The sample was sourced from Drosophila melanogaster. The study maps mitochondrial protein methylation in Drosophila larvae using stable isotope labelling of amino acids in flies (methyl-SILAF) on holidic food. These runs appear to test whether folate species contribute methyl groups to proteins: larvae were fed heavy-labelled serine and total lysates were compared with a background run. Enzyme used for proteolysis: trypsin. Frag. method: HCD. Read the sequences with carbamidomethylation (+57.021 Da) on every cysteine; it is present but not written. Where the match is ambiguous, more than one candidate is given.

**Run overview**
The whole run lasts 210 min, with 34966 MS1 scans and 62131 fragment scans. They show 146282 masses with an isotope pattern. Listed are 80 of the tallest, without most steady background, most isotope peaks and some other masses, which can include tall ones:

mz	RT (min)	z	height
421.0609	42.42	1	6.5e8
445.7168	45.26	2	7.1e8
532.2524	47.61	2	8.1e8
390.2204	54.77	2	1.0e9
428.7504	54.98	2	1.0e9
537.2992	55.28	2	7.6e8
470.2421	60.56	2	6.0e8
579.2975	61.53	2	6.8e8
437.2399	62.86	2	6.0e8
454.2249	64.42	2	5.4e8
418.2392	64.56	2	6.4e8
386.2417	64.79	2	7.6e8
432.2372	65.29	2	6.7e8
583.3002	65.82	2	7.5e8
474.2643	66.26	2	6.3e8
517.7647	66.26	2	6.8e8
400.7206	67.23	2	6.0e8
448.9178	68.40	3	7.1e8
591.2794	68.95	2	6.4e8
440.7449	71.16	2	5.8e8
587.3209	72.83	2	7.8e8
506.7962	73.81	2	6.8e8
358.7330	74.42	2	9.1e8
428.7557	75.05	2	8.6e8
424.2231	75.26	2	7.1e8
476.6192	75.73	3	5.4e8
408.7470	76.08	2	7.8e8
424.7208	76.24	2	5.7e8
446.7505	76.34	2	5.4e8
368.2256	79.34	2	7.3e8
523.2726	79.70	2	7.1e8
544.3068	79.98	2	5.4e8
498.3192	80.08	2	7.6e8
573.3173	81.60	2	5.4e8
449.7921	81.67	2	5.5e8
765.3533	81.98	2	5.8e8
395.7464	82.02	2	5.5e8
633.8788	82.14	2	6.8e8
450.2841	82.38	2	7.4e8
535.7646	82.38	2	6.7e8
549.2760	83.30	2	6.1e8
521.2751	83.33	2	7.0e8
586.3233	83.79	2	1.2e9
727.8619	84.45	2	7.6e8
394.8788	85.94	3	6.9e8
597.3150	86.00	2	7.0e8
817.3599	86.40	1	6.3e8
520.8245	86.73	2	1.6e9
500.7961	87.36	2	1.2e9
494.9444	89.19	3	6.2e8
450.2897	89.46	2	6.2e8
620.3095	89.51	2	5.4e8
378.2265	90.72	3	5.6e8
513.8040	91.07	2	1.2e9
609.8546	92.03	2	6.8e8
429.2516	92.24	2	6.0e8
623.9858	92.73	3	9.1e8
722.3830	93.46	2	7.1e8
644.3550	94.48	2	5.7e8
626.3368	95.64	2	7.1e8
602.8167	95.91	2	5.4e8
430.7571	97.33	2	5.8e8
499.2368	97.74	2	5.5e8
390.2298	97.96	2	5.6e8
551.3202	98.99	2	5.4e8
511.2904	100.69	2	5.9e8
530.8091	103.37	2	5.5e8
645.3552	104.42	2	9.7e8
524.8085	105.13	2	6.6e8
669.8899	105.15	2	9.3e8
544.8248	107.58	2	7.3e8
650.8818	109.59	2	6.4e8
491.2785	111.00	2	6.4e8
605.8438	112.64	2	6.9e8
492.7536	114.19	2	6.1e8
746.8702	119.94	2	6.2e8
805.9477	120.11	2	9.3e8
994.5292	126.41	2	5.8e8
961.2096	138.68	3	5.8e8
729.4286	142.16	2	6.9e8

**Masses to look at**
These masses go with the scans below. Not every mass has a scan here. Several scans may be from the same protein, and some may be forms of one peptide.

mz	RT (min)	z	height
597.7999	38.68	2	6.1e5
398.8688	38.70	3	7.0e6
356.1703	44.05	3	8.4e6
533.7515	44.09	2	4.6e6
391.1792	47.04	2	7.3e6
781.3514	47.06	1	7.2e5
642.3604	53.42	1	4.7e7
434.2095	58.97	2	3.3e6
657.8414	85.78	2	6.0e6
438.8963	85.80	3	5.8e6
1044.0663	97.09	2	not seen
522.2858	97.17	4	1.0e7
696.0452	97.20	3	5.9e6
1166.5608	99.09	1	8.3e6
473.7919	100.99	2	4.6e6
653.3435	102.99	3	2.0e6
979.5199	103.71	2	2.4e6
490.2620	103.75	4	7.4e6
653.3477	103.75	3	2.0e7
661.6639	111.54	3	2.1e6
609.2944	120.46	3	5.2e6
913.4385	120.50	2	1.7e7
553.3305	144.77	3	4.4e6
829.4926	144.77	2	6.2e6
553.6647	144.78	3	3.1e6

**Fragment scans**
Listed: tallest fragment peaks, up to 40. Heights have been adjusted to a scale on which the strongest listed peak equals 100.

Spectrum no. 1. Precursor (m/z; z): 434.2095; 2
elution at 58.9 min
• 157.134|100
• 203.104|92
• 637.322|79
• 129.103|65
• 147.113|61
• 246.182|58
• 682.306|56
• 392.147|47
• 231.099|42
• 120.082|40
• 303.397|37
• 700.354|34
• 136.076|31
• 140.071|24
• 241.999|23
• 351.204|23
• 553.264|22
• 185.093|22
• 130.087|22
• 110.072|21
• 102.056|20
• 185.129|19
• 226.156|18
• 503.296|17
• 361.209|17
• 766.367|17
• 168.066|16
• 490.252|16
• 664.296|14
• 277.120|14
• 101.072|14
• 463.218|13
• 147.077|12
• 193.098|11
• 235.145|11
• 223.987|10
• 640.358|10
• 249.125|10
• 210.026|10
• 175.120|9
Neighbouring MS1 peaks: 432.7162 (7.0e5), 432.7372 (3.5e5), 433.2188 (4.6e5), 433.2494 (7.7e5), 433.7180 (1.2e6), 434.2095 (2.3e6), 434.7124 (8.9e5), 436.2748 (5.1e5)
Best candidate: TEFEDVK, probability 99%
Matched peaks:
ion	m/z
imm E	102.056
imm F	120.082
y1-18	129.103
y1-17	130.087
y1	147.113
a2	203.104
b2	231.099
y2	246.182
y3	361.209
int. FED	392.147
y4	490.252
y5	637.322
y6	766.367

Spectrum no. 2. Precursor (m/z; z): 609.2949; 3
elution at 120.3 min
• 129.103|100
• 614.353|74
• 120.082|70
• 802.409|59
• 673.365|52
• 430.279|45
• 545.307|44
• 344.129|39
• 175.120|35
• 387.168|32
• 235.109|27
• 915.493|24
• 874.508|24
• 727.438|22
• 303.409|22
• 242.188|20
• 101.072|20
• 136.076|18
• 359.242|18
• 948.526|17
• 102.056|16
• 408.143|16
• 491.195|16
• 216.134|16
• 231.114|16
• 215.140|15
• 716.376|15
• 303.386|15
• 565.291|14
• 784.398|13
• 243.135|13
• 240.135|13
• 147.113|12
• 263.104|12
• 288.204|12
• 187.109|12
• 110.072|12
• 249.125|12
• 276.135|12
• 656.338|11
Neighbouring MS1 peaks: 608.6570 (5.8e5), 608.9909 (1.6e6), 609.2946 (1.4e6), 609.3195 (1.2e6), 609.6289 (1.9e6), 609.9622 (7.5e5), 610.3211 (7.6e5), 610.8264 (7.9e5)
Best candidate: EFQYEDVLEQDAALR, probability 99%
Matched peaks:
ion	m/z
imm Q	101.072
a1	102.056
imm F	120.082
imm Y	136.076
y1	175.120
int. LE-28	215.140
int. LE	243.135
a2	249.125
int. FQ	276.135
y2	288.204
y3	359.242
b3-18	387.168
int. YED	408.143
y4	430.279
y5	545.307
y6-17	656.338
y6	673.365
y7-18	784.398
y7	802.409
y8	915.493

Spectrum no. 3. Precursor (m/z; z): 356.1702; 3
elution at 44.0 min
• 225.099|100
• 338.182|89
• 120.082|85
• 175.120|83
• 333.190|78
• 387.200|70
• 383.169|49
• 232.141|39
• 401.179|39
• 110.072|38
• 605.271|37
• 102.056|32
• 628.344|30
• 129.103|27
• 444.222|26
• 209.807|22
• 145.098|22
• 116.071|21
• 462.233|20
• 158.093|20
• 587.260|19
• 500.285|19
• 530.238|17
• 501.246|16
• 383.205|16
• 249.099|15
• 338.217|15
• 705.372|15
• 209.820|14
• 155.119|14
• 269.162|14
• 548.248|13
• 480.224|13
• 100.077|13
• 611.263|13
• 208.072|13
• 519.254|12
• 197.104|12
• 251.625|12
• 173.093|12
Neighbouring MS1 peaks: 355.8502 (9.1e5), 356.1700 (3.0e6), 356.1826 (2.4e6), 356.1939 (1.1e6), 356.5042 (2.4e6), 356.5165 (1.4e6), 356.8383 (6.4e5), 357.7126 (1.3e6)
Best candidate: ERDFGETGR, probability 99%
Matched peaks:
ion	m/z
a1	102.056
imm F	120.082
y1-17	158.093
y1	175.120
y2	232.141
y3	333.190
b3-18	383.169
b3	401.179
y4-18	444.222
y4	462.233
y5-18	501.246
y5	519.254
b4-18	530.238
b4	548.248
b5-18	587.260
b5	605.271

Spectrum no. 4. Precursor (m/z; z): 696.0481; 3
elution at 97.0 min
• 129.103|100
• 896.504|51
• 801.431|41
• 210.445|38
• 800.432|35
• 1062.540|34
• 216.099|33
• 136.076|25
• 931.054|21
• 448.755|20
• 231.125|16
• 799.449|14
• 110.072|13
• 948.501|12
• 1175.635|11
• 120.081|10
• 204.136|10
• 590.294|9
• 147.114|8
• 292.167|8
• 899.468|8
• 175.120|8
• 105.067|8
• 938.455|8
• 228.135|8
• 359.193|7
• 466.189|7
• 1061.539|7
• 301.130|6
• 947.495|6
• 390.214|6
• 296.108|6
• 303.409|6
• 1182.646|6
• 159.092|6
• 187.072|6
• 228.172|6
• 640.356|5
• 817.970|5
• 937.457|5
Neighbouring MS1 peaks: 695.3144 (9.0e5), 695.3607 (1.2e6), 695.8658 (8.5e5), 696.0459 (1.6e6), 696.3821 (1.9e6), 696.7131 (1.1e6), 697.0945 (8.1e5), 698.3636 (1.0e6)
Best candidate: KHYLEEVYKPPAQLWGK, probability 90%
Matched peaks:
ion	m/z
imm H	110.072
y1-18	129.103
imm Y	136.076
y1	147.114
imm W	159.092
y2	204.136
y3	390.214
y8^2+	448.755
y7	799.449
y8	896.504
b7	899.468
b8	1062.540
Looks chimeric with: SQINFPIGGATER [z=2] - y1 175.120, b2 216.099, b5 590.294, b7 800.432, y9 947.495, y10 1061.539

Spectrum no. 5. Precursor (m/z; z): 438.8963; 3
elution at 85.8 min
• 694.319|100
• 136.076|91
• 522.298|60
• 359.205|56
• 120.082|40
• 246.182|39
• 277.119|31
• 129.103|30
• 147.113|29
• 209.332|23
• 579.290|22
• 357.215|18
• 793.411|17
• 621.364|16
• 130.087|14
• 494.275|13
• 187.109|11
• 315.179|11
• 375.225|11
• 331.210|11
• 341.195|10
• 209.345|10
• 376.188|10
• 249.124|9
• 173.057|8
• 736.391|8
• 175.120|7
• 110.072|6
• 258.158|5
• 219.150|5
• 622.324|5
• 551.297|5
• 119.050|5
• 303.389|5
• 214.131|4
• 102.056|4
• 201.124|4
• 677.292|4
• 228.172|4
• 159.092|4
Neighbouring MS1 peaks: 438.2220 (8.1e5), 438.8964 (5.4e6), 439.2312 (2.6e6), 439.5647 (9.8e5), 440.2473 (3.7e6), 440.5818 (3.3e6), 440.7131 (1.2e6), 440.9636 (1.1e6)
Best candidate: RTTYGDVFEVK, probability 99%
Matched peaks:
ion	m/z
imm E	102.056
imm F	120.082
y1-18	129.103
y1-17	130.087
imm Y	136.076
y1	147.113
int. GD	173.057
y2-18	228.172
y2	246.182
int. FE-28	249.124
b2	258.158
int. FE	277.119
a3	331.210
b3-18	341.195
y3-18	357.215
b3	359.205
y3	375.225
int. VFE	376.188
y4	522.298
a5	551.297
b5	579.290
y5	621.364
b6-17	677.292
b6	694.319
y6	736.391
y7	793.411

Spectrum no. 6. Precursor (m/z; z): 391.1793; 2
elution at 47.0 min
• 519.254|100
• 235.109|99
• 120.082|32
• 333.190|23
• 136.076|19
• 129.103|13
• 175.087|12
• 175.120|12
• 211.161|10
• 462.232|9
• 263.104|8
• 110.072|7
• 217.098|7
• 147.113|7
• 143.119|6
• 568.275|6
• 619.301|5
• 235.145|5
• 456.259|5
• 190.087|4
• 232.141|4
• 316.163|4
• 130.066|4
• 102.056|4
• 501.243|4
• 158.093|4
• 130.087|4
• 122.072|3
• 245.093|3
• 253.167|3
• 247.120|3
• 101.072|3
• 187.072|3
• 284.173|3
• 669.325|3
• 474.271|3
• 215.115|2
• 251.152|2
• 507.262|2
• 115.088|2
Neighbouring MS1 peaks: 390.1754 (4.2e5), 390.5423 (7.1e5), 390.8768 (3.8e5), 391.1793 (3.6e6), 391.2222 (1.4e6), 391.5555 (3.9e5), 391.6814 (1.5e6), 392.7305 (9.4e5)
Against scan 3, this peptide measures about 285.14 Da lighter. Shared peaks include that scan's y1, y2, y3, y4 and y5. Moved by the same mass: that scan's b4 to 263.104 (b2 here).
Best candidate: DFGETGR, probability 99%
Matched peaks:
ion	m/z
imm E	102.056
imm F	120.082
y1-17	158.093
y1	175.120
int. GE	187.072
y2-17	215.115
y2	232.141
a2	235.109
b2-18	245.093
b2	263.104
y3-17	316.163
y3	333.190
y4	462.232
y5-18	501.243
y5	519.254

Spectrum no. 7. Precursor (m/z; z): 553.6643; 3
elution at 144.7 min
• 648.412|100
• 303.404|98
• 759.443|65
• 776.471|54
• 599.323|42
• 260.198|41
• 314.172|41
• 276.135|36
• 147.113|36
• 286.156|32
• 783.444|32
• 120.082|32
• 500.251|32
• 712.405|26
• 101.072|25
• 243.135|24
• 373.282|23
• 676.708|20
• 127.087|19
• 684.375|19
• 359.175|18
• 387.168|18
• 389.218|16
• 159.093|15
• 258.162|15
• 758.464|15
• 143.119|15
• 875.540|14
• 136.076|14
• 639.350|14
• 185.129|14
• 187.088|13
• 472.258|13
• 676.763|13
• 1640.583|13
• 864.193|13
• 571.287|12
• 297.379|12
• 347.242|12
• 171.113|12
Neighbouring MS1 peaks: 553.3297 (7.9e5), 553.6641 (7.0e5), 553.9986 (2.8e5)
Best candidate: VWLEALAVQGFAILK via the M+1 peak, probability 99%
Matched peaks:
ion	m/z
imm Q	101.072
imm F	120.082
int. AV-28	143.119
y1	147.113
imm W	159.093
int. AV	171.113
int. AL	185.129
int. LE	243.135
a2	258.162
y2	260.198
int. GFA	276.135
b2	286.156
int. LEA	314.172
y3	373.282
int. GFAI	389.218
int. WLEA	500.251
b5	599.323
y6	648.412
b6	712.405
y7-17	759.443
y7	776.471
b7	783.444
y8	875.540

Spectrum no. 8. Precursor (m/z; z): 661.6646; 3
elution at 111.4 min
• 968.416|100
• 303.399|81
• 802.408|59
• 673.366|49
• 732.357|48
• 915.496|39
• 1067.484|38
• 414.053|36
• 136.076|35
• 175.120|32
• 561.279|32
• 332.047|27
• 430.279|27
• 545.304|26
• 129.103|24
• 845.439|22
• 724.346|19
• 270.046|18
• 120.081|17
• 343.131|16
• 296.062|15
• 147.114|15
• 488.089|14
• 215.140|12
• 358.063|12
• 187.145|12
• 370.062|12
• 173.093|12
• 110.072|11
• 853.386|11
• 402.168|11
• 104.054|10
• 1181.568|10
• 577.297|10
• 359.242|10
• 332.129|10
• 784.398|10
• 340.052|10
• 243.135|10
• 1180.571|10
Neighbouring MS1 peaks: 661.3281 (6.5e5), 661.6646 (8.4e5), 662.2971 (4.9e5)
Best candidate: REFQYEDVLEQDAALR via the M+1 peak, probability 99%
Matched peaks:
ion	m/z
imm F	120.081
imm Y	136.076
y1	175.120
int. LE-28	215.140
int. LE	243.135
y3	359.242
y4	430.279
y5	545.304
b4	561.279
y6	673.366
b5	724.346
y7-18	784.398
y7	802.408
b6	853.386
y8	915.496
b7	968.416
b8	1067.484
b9	1180.571
b9 isotope	1181.568

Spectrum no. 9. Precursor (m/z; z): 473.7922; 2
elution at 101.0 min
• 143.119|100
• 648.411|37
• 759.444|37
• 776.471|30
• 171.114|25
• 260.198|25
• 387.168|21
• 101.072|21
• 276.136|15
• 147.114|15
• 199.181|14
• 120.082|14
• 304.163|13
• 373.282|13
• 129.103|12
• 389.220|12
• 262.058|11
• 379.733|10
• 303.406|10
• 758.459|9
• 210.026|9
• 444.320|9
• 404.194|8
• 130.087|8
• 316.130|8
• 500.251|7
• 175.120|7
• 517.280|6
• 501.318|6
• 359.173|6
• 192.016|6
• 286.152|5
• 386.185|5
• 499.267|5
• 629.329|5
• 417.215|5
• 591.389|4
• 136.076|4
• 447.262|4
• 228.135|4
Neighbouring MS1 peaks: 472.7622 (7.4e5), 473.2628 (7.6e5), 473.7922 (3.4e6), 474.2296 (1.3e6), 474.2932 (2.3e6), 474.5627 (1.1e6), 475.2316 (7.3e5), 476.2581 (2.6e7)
Best candidate: AVQGFAILK, probability 99%
Matched peaks:
ion	m/z
imm Q	101.072
imm F	120.082
y1-18	129.103
y1-17	130.087
a2	143.119
y1	147.114
b2	171.114
int. VQ	228.135
y2	260.198
int. GFA	276.136
y3	373.282
int. GFAI	389.220
int. QGFA	404.194
y4	444.320
y5	591.389
y6	648.411
y7-17	759.444
y7	776.471

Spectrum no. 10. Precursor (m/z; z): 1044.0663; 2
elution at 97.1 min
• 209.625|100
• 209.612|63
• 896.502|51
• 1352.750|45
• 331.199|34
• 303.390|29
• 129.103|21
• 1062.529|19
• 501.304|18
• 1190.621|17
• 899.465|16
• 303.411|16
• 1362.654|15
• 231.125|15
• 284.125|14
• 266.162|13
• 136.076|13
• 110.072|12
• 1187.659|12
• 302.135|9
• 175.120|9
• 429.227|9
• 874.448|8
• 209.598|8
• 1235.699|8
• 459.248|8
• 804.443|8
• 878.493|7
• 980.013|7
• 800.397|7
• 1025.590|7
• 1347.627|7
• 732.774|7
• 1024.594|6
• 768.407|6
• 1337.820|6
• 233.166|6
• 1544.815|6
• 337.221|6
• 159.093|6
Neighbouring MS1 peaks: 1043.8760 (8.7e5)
Best candidate: KHYLEEVYKPPAQLWGK via the M+1 peak, probability 90%
Matched peaks:
ion	m/z
imm H	110.072
y1-18	129.103
imm Y	136.076
imm W	159.093
b2	266.162
b3	429.227
b6	800.397
y8	896.502
b7	899.465
y9	1024.594
y9 isotope	1025.590
b8	1062.529
y10	1187.659
b9	1190.621
y13	1544.815

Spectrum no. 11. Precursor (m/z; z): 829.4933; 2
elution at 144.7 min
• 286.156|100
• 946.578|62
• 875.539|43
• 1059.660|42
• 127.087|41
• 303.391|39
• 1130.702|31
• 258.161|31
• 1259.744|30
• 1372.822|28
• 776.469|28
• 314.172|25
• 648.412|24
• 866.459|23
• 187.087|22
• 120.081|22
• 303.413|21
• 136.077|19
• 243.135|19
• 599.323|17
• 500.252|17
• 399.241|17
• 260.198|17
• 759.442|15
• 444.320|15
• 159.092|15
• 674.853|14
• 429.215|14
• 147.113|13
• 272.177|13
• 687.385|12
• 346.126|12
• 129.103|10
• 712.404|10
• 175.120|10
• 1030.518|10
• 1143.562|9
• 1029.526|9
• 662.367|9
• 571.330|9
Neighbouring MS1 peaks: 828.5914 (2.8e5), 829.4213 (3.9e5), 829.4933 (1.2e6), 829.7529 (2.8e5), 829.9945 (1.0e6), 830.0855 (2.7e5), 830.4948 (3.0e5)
Relative to scan 9, this peptide measures about 711.40 Da heavier. Shared peaks include scan 9's y1, y2, y4, y6 and y7.
Best candidate: VWLEALAVQGFAILK, probability 99%
Matched peaks:
ion	m/z
imm F	120.081
y1-18	129.103
y1	147.113
imm W	159.092
int. LE	243.135
a2	258.161
y2	260.198
b2	286.156
int. LEA	314.172
b3	399.241
int. WLE	429.215
y4	444.320
int. WLEA	500.252
a5	571.330
b5	599.323
y6	648.412
b6	712.404
y7-17	759.442
y7	776.469
y8	875.539
y9	946.578
y10	1059.660
y11	1130.702
y12	1259.744
y13	1372.822

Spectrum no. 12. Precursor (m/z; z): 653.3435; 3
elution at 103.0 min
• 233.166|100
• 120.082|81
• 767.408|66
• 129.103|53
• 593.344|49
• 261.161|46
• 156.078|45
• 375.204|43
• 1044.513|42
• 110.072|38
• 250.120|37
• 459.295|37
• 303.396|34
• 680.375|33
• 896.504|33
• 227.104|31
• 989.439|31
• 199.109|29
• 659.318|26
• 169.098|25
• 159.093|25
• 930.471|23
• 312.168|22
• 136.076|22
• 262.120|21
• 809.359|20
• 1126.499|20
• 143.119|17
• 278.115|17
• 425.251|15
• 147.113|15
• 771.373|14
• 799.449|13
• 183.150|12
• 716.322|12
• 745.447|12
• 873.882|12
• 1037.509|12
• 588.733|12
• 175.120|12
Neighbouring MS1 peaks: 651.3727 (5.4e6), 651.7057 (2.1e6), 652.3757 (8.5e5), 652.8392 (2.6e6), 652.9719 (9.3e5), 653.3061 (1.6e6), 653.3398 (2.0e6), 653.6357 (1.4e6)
Against scan 4, this peptide measures about 128.11 Da lighter. Shared peaks include scan 4's y1, y7 and y8.
Best candidate: HYLEEVYKPPAQLWGK, probability 90%
Matched peaks:
ion	m/z
imm H	110.072
y1-18	129.103
imm Y	136.076
y1	147.113
imm W	159.093
b6	771.373
y7	799.449
y8	896.504
b8-18	1044.513

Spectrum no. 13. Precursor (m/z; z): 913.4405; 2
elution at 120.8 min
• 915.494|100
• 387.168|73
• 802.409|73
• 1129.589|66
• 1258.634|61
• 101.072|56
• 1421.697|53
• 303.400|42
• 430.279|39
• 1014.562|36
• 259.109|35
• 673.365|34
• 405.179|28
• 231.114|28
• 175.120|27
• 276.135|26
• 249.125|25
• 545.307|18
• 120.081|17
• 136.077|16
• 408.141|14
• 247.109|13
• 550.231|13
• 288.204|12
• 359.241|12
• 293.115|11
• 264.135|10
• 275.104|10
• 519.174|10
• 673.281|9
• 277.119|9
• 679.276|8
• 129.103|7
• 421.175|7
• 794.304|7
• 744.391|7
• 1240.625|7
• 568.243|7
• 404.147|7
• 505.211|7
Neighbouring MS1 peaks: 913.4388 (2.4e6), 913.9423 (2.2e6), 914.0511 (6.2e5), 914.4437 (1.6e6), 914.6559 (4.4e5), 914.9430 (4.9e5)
Same neutral mass as scan 2, in a different charge state and at about the same time. The peaks in common include that scan's y1, y2, y3, y4, y5, y6, y7 and y8.
Best candidate: EFQYEDVLEQDAALR, probability 99%
Matched peaks:
ion	m/z
imm Q	101.072
imm F	120.081
imm Y	136.077
y1	175.120
a2	249.125
b2-18	259.109
int. YE-18	275.104
int. FQ	276.135
b2	277.119
y2	288.204
int. YE	293.115
y3	359.241
b3-18	387.168
b3	405.179
int. YED	408.141
int. QYE	421.175
y4	430.279
y5	545.307
b4-18	550.231
b4	568.243
y6	673.365
b5-18	679.276
b6-18	794.304
y7	802.409
y8	915.494
y9	1014.562
y10	1129.589
y11-18	1240.625
y11	1258.634
y12	1421.697

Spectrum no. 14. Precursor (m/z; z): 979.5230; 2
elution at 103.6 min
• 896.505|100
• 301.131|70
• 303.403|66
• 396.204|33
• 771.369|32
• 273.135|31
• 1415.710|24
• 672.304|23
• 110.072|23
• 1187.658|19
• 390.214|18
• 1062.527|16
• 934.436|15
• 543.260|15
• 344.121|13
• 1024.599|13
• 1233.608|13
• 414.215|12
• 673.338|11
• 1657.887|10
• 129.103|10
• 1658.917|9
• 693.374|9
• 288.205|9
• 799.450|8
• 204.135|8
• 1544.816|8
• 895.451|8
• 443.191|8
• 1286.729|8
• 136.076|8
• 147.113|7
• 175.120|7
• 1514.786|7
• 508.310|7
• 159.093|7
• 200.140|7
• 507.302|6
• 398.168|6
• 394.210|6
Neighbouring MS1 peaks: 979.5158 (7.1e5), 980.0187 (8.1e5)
The same neutral mass as scan 12, at another charge. Recurring here: that scan's b6, y1, y7 and y8.
Best candidate: HYLEEVYKPPAQLWGK, probability 90%
Matched peaks:
ion	m/z
imm H	110.072
y1-18	129.103
imm Y	136.076
y1	147.113
imm W	159.093
y2	204.135
a2	273.135
b2	301.131
y3	390.214
int. PPAQ	394.210
b3-18	396.204
b3	414.215
b4	543.260
b5	672.304
int. PPAQLW	693.374
b6	771.369
y7	799.450
y8	896.505
b7	934.436
y9	1024.599
b8	1062.527
y10	1187.658
y11	1286.729
y13	1544.816
y14	1657.887

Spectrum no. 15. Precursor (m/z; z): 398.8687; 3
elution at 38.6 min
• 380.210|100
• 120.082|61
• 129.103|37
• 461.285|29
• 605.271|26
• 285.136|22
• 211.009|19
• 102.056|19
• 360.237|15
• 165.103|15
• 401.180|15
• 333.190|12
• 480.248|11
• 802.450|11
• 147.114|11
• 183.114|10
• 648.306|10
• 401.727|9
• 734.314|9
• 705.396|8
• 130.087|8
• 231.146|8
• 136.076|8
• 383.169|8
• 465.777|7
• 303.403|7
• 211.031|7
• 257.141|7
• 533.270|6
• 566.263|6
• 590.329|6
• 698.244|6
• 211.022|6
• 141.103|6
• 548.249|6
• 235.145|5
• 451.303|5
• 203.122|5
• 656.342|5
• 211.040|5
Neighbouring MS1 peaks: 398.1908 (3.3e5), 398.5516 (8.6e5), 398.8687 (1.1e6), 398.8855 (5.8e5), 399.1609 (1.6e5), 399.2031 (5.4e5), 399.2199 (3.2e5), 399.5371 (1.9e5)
Compared with scan 3, the neutral mass is about 128.10 Da heavier. Recurring here: that scan's b3, b4 and b5. Shifted by that mass: that scan's y2 to 360.237 (y3 here), y3 to 461.285 (y4 here), y4 to 590.329 (y5 here).
Best candidate: ERDFGETGRK, probability 99%
Matched peaks:
ion	m/z
a1	102.056
imm F	120.082
y1-18	129.103
y1-17	130.087
y1	147.114
y4^2+	231.146
y3	360.237
b3-18	383.169
b3	401.180
y4	461.285
b4	548.249
y5	590.329
b5	605.271
b6	734.314

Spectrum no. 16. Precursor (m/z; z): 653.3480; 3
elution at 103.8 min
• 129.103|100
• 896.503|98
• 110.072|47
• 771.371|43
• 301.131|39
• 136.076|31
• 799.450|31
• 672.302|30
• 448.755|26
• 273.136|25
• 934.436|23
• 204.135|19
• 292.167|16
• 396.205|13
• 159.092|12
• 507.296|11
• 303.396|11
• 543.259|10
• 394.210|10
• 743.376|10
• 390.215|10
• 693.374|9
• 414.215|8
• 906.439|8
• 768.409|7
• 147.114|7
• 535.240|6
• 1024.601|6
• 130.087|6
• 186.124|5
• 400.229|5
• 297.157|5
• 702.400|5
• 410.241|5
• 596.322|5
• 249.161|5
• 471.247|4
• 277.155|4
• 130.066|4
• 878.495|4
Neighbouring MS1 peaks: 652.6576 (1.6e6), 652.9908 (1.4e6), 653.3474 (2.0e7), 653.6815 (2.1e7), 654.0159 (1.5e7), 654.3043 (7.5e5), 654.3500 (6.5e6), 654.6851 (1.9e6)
The same neutral mass as scan 14, in a different charge state and at about the same time. The peaks in common include that scan's b6, b7, y1, y2, y3, y7, y8 and y9.
Best candidate: HYLEEVYKPPAQLWGK, probability 99%
Matched peaks:
ion	m/z
imm H	110.072
y1-18	129.103
y1-17	130.087
imm Y	136.076
y1	147.114
imm W	159.092
y2-18	186.124
y2	204.135
int. YL-28	249.161
a2	273.136
int. YL	277.155
int. YK	292.167
int. PAQ	297.157
b2	301.131
y3	390.215
int. PPAQ	394.210
b3-18	396.205
y7^2+	400.229
int. PAQL	410.241
b3	414.215
y8^2+	448.755
int. LEEV	471.247
int. PPAQL	507.296
int. YLEE	535.240
b4	543.259
int. PAQLW	596.322
b5	672.302
int. PPAQLW	693.374
y6	702.400
a6	743.376
b6	771.371
y7	799.450
y8	896.503
a7	906.439
b7	934.436
y9	1024.601

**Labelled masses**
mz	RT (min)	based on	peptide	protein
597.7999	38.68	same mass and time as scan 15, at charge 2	ERDFGETGRK	Gamma-butyrobetaine dioxygenase (Q9W5B5)
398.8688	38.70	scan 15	ERDFGETGRK	Gamma-butyrobetaine dioxygenase (Q9W5B5)
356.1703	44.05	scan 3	ERDFGETGR	Gamma-butyrobetaine dioxygenase (Q9W5B5)
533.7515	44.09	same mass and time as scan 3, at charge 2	ERDFGETGR	Gamma-butyrobetaine dioxygenase (Q9W5B5)
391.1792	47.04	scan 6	DFGETGR	Gamma-butyrobetaine dioxygenase (Q9W5B5)
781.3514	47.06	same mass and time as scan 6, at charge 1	DFGETGR	Gamma-butyrobetaine dioxygenase (Q9W5B5)
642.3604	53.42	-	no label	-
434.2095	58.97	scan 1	TEFEDVK	Gamma-butyrobetaine dioxygenase (Q9W5B5)
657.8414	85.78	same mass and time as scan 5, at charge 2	RTTYGDVFEVK	Gamma-butyrobetaine dioxygenase (Q9W5B5)
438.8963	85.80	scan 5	RTTYGDVFEVK	Gamma-butyrobetaine dioxygenase (Q9W5B5)
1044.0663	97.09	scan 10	KHYLEEVYKPPAQLWGK via the M+1 peak	Gamma-butyrobetaine dioxygenase (Q9W5B5)
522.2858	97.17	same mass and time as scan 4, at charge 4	KHYLEEVYKPPAQLWGK	Gamma-butyrobetaine dioxygenase (Q9W5B5)
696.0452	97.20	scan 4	KHYLEEVYKPPAQLWGK	Gamma-butyrobetaine dioxygenase (Q9W5B5)
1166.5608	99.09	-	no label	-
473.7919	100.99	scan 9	AVQGFAILK	Gamma-butyrobetaine dioxygenase (Q9W5B5)
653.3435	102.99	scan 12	HYLEEVYKPPAQLWGK	Gamma-butyrobetaine dioxygenase (Q9W5B5)
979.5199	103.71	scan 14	HYLEEVYKPPAQLWGK	Gamma-butyrobetaine dioxygenase (Q9W5B5)
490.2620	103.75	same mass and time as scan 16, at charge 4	HYLEEVYKPPAQLWGK	Gamma-butyrobetaine dioxygenase (Q9W5B5)
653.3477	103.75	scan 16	HYLEEVYKPPAQLWGK	Gamma-butyrobetaine dioxygenase (Q9W5B5)
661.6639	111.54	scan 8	REFQYEDVLEQDAALR via the M+1 peak	Gamma-butyrobetaine dioxygenase (Q9W5B5)
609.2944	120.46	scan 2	EFQYEDVLEQDAALR	Gamma-butyrobetaine dioxygenase (Q9W5B5)
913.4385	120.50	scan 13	EFQYEDVLEQDAALR	Gamma-butyrobetaine dioxygenase (Q9W5B5)
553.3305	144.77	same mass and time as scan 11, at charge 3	VWLEALAVQGFAILK	Gamma-butyrobetaine dioxygenase (Q9W5B5)
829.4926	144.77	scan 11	VWLEALAVQGFAILK	Gamma-butyrobetaine dioxygenase (Q9W5B5)
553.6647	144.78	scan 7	VWLEALAVQGFAILK via the M+1 peak	Gamma-butyrobetaine dioxygenase (Q9W5B5)

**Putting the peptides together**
- Scans 1, 2, 3, 4, 5, 6, 7, 8, 9, 10, 11, 12, 13, 14, 15 and 16: 11 peptides of Gamma-butyrobetaine dioxygenase (Dmel\CG14630, Q9W5B5). These scans cover residues 108-171 and 192-202 of its 406 residues.